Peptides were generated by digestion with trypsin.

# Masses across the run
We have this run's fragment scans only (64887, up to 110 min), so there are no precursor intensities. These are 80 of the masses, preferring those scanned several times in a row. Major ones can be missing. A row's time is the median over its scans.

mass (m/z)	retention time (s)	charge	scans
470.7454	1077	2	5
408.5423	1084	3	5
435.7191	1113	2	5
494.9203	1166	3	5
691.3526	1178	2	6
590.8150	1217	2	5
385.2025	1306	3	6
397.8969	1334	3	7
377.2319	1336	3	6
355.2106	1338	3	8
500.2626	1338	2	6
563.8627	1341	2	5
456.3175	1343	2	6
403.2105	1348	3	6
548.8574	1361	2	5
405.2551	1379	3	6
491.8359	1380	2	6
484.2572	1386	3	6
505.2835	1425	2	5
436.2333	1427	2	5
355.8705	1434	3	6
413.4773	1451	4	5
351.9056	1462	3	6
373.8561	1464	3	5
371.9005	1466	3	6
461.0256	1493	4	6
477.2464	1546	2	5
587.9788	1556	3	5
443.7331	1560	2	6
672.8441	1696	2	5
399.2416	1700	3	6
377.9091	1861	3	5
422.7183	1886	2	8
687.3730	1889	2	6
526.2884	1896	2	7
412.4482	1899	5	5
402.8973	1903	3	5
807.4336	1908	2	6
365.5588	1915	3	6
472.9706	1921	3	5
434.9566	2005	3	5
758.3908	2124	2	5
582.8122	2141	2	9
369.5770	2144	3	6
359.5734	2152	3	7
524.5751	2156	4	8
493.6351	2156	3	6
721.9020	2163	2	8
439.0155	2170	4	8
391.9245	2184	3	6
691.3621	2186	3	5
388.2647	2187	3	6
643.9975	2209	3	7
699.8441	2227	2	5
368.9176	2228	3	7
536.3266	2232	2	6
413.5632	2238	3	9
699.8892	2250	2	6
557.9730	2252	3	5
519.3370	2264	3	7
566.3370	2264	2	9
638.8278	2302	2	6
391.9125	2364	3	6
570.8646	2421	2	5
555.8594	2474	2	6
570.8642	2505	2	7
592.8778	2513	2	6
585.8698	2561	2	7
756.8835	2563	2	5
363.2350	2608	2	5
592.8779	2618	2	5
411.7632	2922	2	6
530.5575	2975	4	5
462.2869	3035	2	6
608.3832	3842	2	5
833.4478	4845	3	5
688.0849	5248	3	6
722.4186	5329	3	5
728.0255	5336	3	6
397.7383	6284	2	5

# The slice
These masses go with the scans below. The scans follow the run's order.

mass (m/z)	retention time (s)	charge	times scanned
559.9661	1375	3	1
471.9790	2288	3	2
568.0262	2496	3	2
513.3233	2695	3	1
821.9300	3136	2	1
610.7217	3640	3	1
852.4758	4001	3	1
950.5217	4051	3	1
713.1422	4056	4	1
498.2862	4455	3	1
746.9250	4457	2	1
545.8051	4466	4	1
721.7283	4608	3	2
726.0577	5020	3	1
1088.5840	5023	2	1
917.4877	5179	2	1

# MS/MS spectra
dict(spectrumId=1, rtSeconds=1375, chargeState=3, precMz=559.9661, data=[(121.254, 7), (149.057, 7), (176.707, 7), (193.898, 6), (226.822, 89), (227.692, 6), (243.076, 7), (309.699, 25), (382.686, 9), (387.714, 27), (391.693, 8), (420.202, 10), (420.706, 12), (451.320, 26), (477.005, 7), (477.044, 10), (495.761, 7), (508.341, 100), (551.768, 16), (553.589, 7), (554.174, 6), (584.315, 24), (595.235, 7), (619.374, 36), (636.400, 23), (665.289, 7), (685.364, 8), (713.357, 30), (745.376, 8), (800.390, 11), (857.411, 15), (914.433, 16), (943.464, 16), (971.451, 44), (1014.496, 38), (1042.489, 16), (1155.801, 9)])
Sequence: RPSSGVESGGGAQGK[+304.2071]
How sure: 99%
Fragment assignments: 508.34 y(2), 971.45 b(11), 1014.50 a(12), 619.37 y(3)-NH3, 713.36 b(7), 451.32 y(1), 584.32 b(6), 636.40 y(3), 943.46 a(11), 914.43 b(10), 1042.49 b(12), 857.41 b(9), 800.39 b(8), 420.20 b(9)-H2O^2+, 685.36 a(7), 391.69 b(8)-H2O^2+

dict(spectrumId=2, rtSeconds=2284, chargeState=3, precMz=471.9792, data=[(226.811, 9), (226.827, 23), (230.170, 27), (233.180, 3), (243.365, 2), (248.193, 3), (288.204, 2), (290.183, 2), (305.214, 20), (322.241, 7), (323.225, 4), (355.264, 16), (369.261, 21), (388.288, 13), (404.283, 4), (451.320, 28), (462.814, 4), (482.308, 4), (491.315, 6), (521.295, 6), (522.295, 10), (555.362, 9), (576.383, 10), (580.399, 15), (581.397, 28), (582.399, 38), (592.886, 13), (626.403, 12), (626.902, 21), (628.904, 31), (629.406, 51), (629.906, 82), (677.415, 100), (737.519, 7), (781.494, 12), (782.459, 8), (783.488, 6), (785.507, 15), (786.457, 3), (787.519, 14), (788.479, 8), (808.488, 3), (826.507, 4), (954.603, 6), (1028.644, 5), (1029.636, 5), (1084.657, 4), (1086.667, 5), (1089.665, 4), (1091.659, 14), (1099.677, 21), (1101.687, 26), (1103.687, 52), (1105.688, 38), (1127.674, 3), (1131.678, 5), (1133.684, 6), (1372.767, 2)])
Sequence: unidentified

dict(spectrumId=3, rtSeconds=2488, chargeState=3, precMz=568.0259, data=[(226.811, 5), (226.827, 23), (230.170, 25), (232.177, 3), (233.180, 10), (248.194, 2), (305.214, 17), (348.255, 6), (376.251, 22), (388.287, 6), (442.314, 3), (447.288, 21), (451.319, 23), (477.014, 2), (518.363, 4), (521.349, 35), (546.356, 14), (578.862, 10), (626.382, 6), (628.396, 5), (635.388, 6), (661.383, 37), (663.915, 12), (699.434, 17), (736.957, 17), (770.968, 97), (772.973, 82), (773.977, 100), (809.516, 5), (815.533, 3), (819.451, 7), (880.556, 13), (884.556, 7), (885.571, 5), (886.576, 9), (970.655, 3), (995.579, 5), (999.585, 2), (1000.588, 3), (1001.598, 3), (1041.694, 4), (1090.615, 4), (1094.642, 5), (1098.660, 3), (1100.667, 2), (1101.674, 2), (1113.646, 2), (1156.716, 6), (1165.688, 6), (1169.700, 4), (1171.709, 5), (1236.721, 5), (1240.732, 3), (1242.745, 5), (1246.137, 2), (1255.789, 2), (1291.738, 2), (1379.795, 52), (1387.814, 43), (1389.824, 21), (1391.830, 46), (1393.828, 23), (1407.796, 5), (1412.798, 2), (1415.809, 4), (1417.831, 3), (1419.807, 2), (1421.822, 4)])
Sequence: [+304.2071]-AAVDASK[+304.2071]K[+304.2071]
How sure: 99%
Fragment assignments: 661.38 b(4), 521.35 y(4)^2+, 451.32 y(1), 376.25 b(1), 447.29 b(2), 305.21 whole tag, 546.36 b(3), 663.92 y(7)^2+, 578.86 y(5)^2+, 819.45 b(6), 1156.72 y(5), 348.26 a(1), 626.38 b(7)^2+, 628.40 y(6)^2+, 1041.69 y(4), 518.36 a(3), 442.31 y(2)^2+, 970.66 y(3), 1255.79 y(6)

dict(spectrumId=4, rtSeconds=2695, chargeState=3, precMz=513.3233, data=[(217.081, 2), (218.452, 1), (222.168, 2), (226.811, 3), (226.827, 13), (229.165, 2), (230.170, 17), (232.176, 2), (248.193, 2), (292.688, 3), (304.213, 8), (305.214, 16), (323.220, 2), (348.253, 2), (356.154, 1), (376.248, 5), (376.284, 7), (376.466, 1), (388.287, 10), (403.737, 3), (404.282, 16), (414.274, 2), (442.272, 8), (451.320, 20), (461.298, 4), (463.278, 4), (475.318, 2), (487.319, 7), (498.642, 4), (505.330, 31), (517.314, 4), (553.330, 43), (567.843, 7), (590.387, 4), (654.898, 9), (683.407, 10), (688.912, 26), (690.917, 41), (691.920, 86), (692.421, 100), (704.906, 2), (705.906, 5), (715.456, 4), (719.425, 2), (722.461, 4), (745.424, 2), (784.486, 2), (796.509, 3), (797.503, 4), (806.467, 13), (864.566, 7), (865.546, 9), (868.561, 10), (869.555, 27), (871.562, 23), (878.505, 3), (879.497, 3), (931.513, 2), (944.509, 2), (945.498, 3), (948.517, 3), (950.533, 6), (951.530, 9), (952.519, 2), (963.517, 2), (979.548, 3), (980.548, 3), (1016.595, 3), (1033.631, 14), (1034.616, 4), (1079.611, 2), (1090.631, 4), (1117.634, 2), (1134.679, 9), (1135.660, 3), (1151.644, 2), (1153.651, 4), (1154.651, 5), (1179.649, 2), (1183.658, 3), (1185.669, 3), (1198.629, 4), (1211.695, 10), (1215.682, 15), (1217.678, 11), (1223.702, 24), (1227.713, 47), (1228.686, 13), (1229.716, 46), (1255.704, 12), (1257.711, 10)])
Sequence: [+304.2071]-VTPISERK[+304.2071]
How sure: 99%
Fragment assignments: 505.33 b(2), 451.32 y(1), 404.28 b(1), 305.21 whole tag, 1033.63 y(6), 806.47 y(4)-NH3, 1134.68 y(7), 304.21 y(2)^2+, 376.28 a(1), 567.84 y(7)^2+, 487.32 b(2)-H2O, 517.31 y(6)^2+, 403.74 y(4)-NH3^2+, 1016.60 y(6)-NH3, 784.49 b(5)-H2O

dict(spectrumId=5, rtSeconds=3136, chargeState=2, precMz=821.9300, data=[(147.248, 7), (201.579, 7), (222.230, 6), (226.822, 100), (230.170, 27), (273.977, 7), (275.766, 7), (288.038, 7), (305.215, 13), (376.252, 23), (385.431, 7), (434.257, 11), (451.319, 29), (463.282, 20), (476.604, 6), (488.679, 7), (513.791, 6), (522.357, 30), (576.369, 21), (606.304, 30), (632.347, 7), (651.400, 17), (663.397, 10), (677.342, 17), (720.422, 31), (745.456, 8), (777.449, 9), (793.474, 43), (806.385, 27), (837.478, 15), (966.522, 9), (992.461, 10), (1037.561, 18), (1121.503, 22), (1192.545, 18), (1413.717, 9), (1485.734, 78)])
Sequence: [+304.2071]-EGDAEWEAK[+304.2071]
How sure: 99%
Fragment assignments: 606.30 b(3), 522.36 y(2), 451.32 y(1), 806.39 b(5), 1121.50 b(7), 463.28 a(2), 1037.56 y(6), 1192.55 b(8), 677.34 b(4), 651.40 y(3), 837.48 y(4), 305.22 whole tag, 434.26 b(1), 992.46 b(6), 966.52 y(5)

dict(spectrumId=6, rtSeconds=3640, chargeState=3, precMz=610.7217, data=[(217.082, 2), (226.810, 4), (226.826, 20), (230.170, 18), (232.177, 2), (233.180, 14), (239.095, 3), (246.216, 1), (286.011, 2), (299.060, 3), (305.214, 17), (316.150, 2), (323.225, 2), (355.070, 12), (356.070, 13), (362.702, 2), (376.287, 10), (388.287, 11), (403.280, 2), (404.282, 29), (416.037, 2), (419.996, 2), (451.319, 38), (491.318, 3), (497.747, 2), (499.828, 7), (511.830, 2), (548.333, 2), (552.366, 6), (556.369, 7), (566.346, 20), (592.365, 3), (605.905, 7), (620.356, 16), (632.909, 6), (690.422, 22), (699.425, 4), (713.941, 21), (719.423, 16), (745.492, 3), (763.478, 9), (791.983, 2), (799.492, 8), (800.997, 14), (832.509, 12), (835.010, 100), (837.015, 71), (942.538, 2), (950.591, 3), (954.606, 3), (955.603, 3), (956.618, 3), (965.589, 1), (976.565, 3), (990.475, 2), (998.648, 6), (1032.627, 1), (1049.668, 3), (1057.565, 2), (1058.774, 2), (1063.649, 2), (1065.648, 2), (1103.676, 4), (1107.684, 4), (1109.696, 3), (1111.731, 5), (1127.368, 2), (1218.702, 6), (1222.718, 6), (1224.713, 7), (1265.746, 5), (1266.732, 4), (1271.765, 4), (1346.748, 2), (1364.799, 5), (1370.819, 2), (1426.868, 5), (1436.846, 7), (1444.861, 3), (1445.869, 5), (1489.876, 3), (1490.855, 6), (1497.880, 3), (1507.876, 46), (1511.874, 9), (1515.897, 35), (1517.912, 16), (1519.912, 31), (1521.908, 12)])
Sequence: [+304.2071]-VSEVLK[+304.2071]DK[+304.2071]
How sure: 99%
Fragment assignments: 451.32 y(1), 404.28 b(1), 690.42 b(7)^2+, 713.94 y(7)^2+, 566.35 y(2), 305.21 whole tag, 620.36 b(3), 719.42 b(4), 832.51 b(5), 376.29 a(1), 605.91 y(5)^2+, 556.37 y(4)^2+, 499.83 y(3)^2+, 998.65 y(3), 632.91 b(6)^2+, 1111.73 y(4), 1426.87 y(7), 491.32 b(2), 592.37 a(3), 316.15 int. SEV, 548.33 y(2)-H2O

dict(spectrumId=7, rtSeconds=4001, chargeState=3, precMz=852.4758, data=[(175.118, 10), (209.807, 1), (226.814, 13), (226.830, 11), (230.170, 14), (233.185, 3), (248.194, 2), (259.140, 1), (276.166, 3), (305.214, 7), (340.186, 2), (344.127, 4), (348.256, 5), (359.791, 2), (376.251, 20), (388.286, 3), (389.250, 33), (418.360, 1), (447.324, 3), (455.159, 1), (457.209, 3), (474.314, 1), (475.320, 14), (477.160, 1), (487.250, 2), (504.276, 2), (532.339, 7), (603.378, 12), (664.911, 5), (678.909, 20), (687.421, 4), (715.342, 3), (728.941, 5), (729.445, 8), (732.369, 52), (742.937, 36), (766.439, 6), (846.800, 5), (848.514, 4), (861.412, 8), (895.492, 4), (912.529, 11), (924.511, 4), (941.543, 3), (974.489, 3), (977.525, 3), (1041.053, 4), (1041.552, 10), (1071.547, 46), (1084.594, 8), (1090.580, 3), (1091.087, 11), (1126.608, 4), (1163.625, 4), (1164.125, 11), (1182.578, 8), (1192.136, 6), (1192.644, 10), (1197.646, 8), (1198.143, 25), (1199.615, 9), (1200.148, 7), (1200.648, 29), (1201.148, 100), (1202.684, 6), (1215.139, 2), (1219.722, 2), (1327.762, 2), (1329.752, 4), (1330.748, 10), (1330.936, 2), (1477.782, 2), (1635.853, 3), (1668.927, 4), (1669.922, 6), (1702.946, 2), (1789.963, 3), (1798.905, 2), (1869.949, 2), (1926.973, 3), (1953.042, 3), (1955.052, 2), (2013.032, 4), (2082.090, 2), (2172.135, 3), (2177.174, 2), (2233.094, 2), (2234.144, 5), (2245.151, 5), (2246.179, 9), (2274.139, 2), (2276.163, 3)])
Sequence: [+304.2071]-AVGAYSAK[+304.2071]QPLEPMDITR
How sure: 99%
Fragment assignments: 732.37 y(6), 1071.55 y(9), 742.94 b(9)^2+, 389.25 y(3), 376.25 b(1), 678.91 b(8)^2+, 475.32 b(2), 603.38 b(4), 912.53 b(12)^2+, 1041.55 y(16)^2+ isotope, 175.12 y(1), 1199.62 y(10), 1182.58 y(10)-NH3, 861.41 y(7), 305.21 whole tag, 532.34 b(3), 766.44 b(5), 846.80 prec-NH3^3+, 348.26 a(1), 895.49 y(13)^2+, 924.51 b(7), 1041.05 y(16)^2+, 344.13 int. PMD, 974.49 y(8), 457.21 int. PMDI, 1953.04 y(14), 715.34 y(6)-NH3, 447.32 a(2), 276.17 y(2), 1090.58 y(17)^2+, 1789.96 y(13), 1702.95 y(12), 487.25 y(4)-NH3, 504.28 y(4), 340.19 int. PLE, 259.14 y(2)-NH3

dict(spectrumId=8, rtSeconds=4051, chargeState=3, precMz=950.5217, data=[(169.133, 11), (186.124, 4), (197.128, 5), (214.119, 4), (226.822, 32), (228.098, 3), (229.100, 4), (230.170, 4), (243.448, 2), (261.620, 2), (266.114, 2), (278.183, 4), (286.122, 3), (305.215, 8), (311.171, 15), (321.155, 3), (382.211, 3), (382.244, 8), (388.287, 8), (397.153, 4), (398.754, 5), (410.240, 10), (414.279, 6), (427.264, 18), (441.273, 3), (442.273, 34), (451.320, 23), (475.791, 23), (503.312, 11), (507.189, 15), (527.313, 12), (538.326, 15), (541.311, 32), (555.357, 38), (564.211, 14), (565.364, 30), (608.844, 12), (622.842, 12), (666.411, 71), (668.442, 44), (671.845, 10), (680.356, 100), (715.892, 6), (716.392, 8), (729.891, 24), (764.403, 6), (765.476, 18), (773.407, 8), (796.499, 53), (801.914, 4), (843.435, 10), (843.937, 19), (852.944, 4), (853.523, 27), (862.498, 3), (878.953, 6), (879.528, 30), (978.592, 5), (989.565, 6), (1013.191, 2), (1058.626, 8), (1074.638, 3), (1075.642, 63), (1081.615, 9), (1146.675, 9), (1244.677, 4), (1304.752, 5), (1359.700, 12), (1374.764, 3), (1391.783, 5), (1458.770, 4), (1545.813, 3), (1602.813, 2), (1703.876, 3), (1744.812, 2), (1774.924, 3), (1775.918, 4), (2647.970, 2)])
Sequence: [+304.2071]-HIIQGPMYDVSGTAPVNVTNK[+304.2071]
How sure: 99%
Fragment assignments: 680.36 b(9)^2+, 666.41 y(3), 1075.64 y(7), 796.50 b(4), 668.44 b(3), 555.36 b(2), 442.27 b(1), 541.31 b(7)^2+, 565.36 y(2), 879.53 y(5), 853.52 b(5), 729.89 b(10)^2+, 475.79 b(6)^2+, 451.32 y(1), 843.94 b(13)-H2O^2+ isotope, 765.48 y(4), 427.26 b(5)^2+, 538.33 y(7)^2+, 311.17 int. PVN, 507.19 int. PMYD, 622.84 b(8)^2+, 1359.70 b(9), 169.13 int. PV-CO, 843.44 b(13)-H2O^2+, 671.85 b(9)-NH3^2+, 410.24 int. PVNV, 1146.68 y(8), 1081.62 b(7), 305.22 whole tag, 773.41 b(11)^2+, 1058.63 y(7)-NH3, 764.40 b(11)-H2O^2+, 414.28 a(1), 878.95 b(14)-H2O^2+, 978.59 y(6), 1391.78 y(11), 197.13 int. PV, 1304.75 y(10), 398.75 b(4)^2+, 801.91 b(12)^2+, 1458.77 b(10), 1775.92 b(14) isotope, 214.12 int. VN, 1244.68 b(8), 186.12 int. VN-CO, 229.10 int. PM, 278.18 b(2)^2+, 862.50 y(5)-NH3, 1774.92 b(14), 1374.76 y(11)-NH3, 382.21 int. APVN, 1545.81 b(11), 286.12 int. GPM, 1703.88 b(13)

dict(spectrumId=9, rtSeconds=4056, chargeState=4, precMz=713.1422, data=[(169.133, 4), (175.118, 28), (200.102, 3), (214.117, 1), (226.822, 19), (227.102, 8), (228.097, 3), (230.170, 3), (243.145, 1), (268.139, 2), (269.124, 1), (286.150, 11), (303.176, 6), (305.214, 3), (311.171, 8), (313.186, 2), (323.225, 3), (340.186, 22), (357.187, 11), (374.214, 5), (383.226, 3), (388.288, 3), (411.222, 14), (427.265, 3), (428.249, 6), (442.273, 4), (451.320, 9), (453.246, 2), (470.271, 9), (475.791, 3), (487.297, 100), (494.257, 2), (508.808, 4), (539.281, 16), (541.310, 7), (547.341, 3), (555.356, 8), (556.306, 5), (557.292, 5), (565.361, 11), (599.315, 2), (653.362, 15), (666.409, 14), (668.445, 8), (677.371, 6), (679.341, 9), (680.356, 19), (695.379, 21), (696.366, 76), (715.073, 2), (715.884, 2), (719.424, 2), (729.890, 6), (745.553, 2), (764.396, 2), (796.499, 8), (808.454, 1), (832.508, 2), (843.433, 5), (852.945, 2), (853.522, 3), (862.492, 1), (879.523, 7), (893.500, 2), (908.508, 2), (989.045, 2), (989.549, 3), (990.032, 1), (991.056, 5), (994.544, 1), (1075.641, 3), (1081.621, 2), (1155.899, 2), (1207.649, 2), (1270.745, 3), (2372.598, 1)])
The same neutral mass as scan 8, in a different charge state and at about the same time. Shared peaks include that scan's b(7)^2+, b(9)^2+, b(10)^2+, y(1), y(2), y(3), y(5) and y(7).
Sequence: [+304.2071]-HIIQGPMYDVSGTAPVNVTNK[+304.2071]
How sure: 99%
Fragment assignments: 680.36 b(9)^2+, 666.41 y(3), 565.36 y(2), 451.32 y(1), 668.45 b(3), 796.50 b(4), 555.36 b(2), 311.17 int. PVN, 879.52 y(5), 541.31 b(7)^2+, 729.89 b(10)^2+, 843.43 b(13)-H2O^2+, 442.27 b(1), 853.52 b(5), 305.21 whole tag, 475.79 b(6)^2+, 427.27 b(5)^2+, 1075.64 y(7), 313.19 int. VNV, 1081.62 b(7), 764.40 b(11)-H2O^2+, 862.49 y(5)-NH3

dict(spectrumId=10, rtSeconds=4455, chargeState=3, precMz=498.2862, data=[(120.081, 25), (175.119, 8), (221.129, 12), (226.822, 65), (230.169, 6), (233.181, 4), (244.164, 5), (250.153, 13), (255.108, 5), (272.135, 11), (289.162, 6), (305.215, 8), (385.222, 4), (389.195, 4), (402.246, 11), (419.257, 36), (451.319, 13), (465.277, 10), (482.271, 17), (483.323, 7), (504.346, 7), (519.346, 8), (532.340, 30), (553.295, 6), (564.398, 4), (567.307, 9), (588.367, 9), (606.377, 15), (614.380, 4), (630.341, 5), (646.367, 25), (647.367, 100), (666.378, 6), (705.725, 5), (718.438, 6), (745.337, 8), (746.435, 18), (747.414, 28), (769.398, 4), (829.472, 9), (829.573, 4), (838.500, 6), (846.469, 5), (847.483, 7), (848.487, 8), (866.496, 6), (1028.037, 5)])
Sequence: [+304.2071]-NLDVTFPLNR
How sure: 99%
Fragment assignments: 647.37 b(3), 419.26 b(1), 532.34 b(2), 747.41 y(6), 120.08 imm. F, 646.37 y(5), 746.44 b(4), 482.27 y(4)-NH3, 250.15 y(4)^2+, 272.14 y(2)-NH3, 402.25 y(3), 829.47 b(5)-H2O, 175.12 y(1), 305.22 whole tag, 848.49 b(5) isotope, 504.35 a(2), 847.48 b(5), 718.44 a(4), 289.16 y(2), 630.34 b(3)-NH3, 385.22 y(3)-NH3

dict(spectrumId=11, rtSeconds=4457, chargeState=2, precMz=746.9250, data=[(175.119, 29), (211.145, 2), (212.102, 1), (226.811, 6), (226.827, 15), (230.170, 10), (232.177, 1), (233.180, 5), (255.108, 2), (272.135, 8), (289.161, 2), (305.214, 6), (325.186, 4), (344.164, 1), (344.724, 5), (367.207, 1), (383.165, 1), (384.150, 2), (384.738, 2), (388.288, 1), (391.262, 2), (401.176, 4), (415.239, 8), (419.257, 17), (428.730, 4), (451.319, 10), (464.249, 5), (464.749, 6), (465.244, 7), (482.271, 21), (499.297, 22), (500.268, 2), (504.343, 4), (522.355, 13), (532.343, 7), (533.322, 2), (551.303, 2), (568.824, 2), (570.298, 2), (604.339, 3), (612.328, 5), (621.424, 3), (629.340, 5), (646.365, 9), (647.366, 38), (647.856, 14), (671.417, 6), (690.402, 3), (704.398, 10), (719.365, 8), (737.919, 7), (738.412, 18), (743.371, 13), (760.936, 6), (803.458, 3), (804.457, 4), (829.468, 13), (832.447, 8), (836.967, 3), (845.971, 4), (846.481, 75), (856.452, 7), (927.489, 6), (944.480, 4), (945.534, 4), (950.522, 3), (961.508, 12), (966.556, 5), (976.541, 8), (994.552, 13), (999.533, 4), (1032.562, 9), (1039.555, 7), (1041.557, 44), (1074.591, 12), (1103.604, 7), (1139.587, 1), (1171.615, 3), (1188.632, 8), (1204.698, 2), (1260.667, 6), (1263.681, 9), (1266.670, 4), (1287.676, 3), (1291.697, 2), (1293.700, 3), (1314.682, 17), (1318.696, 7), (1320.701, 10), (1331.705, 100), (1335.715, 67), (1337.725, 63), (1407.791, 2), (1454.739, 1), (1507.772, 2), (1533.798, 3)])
The same neutral mass as scan 10, at another charge and at about the same time. Recurring here: that scan's b(1), b(2), b(3), y(1), y(2) and y(5).
Sequence: [+304.2071]-NLDVTFPLNR
How sure: 99%
Fragment assignments: 846.48 y(7), 647.37 b(3), 175.12 y(1), 499.30 y(4), 482.27 y(4)-NH3, 738.41 prec-NH3^2+, 419.26 b(1), 994.55 b(6), 829.47 b(5)-H2O, 1074.59 y(9), 961.51 y(8), 646.37 y(5), 976.54 b(6)-H2O, 272.14 y(2)-NH3, 532.34 b(2), 737.92 prec-H2O^2+, 305.21 whole tag, 629.34 y(5)-NH3, 966.56 a(6), 504.34 a(2), 944.48 y(8)-NH3, 325.19 int. PLN, 391.26 a(1), 289.16 y(2)

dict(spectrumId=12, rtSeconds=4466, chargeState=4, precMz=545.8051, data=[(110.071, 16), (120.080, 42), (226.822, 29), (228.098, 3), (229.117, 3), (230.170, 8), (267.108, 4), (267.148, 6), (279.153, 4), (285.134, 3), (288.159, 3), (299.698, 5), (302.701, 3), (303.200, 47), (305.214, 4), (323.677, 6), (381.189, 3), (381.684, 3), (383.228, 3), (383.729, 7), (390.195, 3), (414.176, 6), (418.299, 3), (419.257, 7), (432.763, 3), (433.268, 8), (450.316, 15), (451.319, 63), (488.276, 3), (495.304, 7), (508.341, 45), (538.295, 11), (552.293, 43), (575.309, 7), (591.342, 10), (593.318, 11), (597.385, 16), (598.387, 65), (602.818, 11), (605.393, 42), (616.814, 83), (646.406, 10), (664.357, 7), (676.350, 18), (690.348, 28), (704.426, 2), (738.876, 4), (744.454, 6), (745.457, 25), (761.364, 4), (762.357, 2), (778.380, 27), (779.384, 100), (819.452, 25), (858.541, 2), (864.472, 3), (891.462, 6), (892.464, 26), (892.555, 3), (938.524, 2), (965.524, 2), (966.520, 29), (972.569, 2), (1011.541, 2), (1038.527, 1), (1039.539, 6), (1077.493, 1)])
Sequence: [+304.2071]-QSALDFHEFPVPGK[+304.2071]
How sure: 99%
Fragment assignments: 616.81 b(8)^2+, 451.32 y(1), 303.20 y(3)^2+, 508.34 y(2), 552.29 b(7)^2+, 605.39 y(3), 120.08 imm. F, 966.52 b(6), 690.35 b(9)^2+, 819.45 b(5), 110.07 imm. H, 591.34 b(3), 433.27 b(1), 414.18 int. FHE, 267.11 int. HE, 738.88 b(10)^2+, 305.21 whole tag, 229.12 int. LD, 285.13 int. FH, 704.43 b(4), 938.52 a(6)
Likely co-fragmented peptide: [+304.2071]-NSSADLFFK[+304.2071], 3+, precursor 546.31. Ions: 593.32 b(3), 598.39 y(2), 664.36 b(4), 745.46 y(3), 779.38 b(5), 858.54 y(4), 892.46 b(6), 1039.54 b(7)

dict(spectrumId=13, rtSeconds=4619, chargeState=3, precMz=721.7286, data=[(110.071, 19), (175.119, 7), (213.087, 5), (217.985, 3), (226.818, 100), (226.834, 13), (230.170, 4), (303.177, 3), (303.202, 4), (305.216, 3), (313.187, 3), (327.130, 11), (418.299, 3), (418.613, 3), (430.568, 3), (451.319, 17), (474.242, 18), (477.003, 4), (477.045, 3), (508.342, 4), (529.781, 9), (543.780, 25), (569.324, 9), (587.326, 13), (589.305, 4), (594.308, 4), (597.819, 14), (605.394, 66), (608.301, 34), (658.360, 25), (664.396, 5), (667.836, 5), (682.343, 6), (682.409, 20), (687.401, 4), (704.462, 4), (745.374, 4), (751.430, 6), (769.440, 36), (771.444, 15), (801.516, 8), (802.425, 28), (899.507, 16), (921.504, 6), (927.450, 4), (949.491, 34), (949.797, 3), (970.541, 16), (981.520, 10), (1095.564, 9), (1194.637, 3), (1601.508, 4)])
Compared with scan 12, this peptide measures about 17.03 Da lighter. Recurring here: scan 12's y(1), y(2), y(3) and y(3)^2+. Moved by the same mass, divided by the ion's charge: scan 12's b(4) to 687.40, b(5) to 802.43, b(6) to 949.49, b(7)^2+ to 543.78, b(8)^2+ to 608.30.
Sequence: [+304.2071]-Q[-17.0265]SALDFHEFPVPGK[+304.2071]
How sure: 70%
Competing matches: something else (30%)
Fragment assignments: 605.39 y(3), 608.30 b(8)^2+, 949.49 b(6), 802.43 b(5), 543.78 b(7)^2+, 110.07 imm. H, 451.32 y(1), 801.52 y(5), 921.50 a(6), 687.40 b(4), 704.46 y(4), 508.34 y(2), 303.20 y(3)^2+, 305.22 whole tag

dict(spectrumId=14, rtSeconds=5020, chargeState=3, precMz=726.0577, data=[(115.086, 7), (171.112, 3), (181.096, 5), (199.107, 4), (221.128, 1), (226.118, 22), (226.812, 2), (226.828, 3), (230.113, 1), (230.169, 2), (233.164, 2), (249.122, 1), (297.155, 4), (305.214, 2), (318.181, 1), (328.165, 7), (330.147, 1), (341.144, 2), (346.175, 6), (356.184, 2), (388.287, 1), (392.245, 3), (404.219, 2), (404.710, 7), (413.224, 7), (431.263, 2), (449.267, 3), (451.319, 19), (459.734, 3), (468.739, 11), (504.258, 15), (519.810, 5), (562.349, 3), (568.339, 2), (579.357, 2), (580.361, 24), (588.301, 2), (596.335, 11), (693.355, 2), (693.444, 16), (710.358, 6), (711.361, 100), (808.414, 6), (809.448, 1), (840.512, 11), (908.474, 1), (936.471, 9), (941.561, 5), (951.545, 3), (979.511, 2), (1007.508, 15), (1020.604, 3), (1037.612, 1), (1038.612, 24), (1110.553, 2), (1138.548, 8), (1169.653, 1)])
Sequence: [+304.2071]-SGFDPQAMPTFLEK[+304.2071]
How sure: 99%
Fragment assignments: 711.36 b(4), 580.36 y(2), 1038.61 y(6), 226.12 int. PQ, 451.32 y(1), 693.44 y(3), 1007.51 b(7), 596.34 b(3), 840.51 y(4), 936.47 b(6), 1138.55 b(8), 328.17 int. PTF-H2O, 808.41 b(5), 346.18 int. PTF, 519.81 y(6)^2+, 941.56 y(5), 181.10 int. PT-H2O, 297.16 int. PQA, 199.11 int. PT, 171.11 int. PT-CO, 562.35 y(2)-H2O, 392.25 b(1), 1020.60 y(6)-H2O, 449.27 b(2), 979.51 a(7), 341.14 int. DPQ, 305.21 whole tag, 568.34 a(3), 693.36 b(4)-H2O, 1110.55 a(8), 588.30 int. PTFLE, 1169.65 y(7), 221.13 int. TF-CO, 908.47 a(6), 249.12 int. TF, 330.15 int. MPT

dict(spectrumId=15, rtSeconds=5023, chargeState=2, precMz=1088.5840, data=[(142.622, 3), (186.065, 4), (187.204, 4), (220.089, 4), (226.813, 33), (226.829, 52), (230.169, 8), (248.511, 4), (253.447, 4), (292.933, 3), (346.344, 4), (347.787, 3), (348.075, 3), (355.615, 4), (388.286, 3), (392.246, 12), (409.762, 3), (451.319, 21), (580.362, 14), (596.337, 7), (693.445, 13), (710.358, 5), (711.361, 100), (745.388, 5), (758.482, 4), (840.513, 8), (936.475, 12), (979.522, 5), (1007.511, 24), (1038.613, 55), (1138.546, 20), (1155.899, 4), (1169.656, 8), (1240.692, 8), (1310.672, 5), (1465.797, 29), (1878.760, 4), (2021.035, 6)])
Same neutral mass as scan 14, in a different charge state and at about the same time. The peaks in common include scan 14's b(7), b(8), y(1), y(2), y(3), y(4), y(6) and y(7).
Sequence: [+304.2071]-SGFDPQAMPTFLEK[+304.2071]
How sure: 99%
Fragment assignments: 711.36 b(4), 1038.61 y(6), 1465.80 y(10), 1007.51 b(7), 451.32 y(1), 1138.55 b(8), 580.36 y(2), 693.45 y(3), 936.48 b(6), 392.25 b(1), 1169.66 y(7), 1240.69 y(8), 840.51 y(4), 596.34 b(3), 979.52 a(7)

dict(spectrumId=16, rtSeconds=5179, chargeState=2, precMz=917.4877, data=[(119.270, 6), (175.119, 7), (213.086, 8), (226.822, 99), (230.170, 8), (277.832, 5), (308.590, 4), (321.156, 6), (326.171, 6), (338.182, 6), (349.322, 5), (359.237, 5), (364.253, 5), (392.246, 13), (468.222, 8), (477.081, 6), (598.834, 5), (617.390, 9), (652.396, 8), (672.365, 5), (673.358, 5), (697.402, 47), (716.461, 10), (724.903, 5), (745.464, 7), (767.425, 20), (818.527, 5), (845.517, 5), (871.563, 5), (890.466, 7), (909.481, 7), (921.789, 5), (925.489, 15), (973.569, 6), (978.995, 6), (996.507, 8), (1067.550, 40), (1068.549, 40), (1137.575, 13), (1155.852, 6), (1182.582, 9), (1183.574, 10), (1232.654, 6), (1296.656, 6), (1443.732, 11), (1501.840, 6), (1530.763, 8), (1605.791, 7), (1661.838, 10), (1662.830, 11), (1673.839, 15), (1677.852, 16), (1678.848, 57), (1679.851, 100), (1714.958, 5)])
Sequence: [+304.2071]-SFLDASPDLVFYR
How sure: 99%
Fragment assignments: 697.40 y(5), 1068.55 y(9) isotope, 1067.55 y(9), 767.43 b(4), 925.49 b(6), 392.25 b(1), 1137.58 b(8), 1182.58 y(10), 652.40 b(3), 996.51 y(8), 468.22 y(3)-NH3, 909.48 y(7), 175.12 y(1), 1232.65 b(9)-H2O, 321.16 y(2)-NH3, 338.18 y(2), 326.17 int. PDL, 364.25 a(1)

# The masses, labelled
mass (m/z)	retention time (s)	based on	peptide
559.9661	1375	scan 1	RPSSGVESGGGAQGK[+304.2071]
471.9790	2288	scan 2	unlabelled
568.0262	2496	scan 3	[+304.2071]-AAVDASK[+304.2071]K[+304.2071]
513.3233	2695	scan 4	[+304.2071]-VTPISERK[+304.2071]
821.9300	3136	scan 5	[+304.2071]-EGDAEWEAK[+304.2071]
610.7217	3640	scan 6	[+304.2071]-VSEVLK[+304.2071]DK[+304.2071]
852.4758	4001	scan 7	[+304.2071]-AVGAYSAK[+304.2071]QPLEPMDITR
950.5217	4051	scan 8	[+304.2071]-HIIQGPMYDVSGTAPVNVTNK[+304.2071]
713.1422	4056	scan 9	[+304.2071]-HIIQGPMYDVSGTAPVNVTNK[+304.2071]
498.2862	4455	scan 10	[+304.2071]-NLDVTFPLNR
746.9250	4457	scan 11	[+304.2071]-NLDVTFPLNR
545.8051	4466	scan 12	[+304.2071]-QSALDFHEFPVPGK[+304.2071]
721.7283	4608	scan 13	[+304.2071]-Q[-17.0265]SALDFHEFPVPGK[+304.2071] (uncertain)
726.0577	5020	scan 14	[+304.2071]-SGFDPQAMPTFLEK[+304.2071]
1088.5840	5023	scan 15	[+304.2071]-SGFDPQAMPTFLEK[+304.2071]
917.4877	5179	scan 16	[+304.2071]-SFLDASPDLVFYR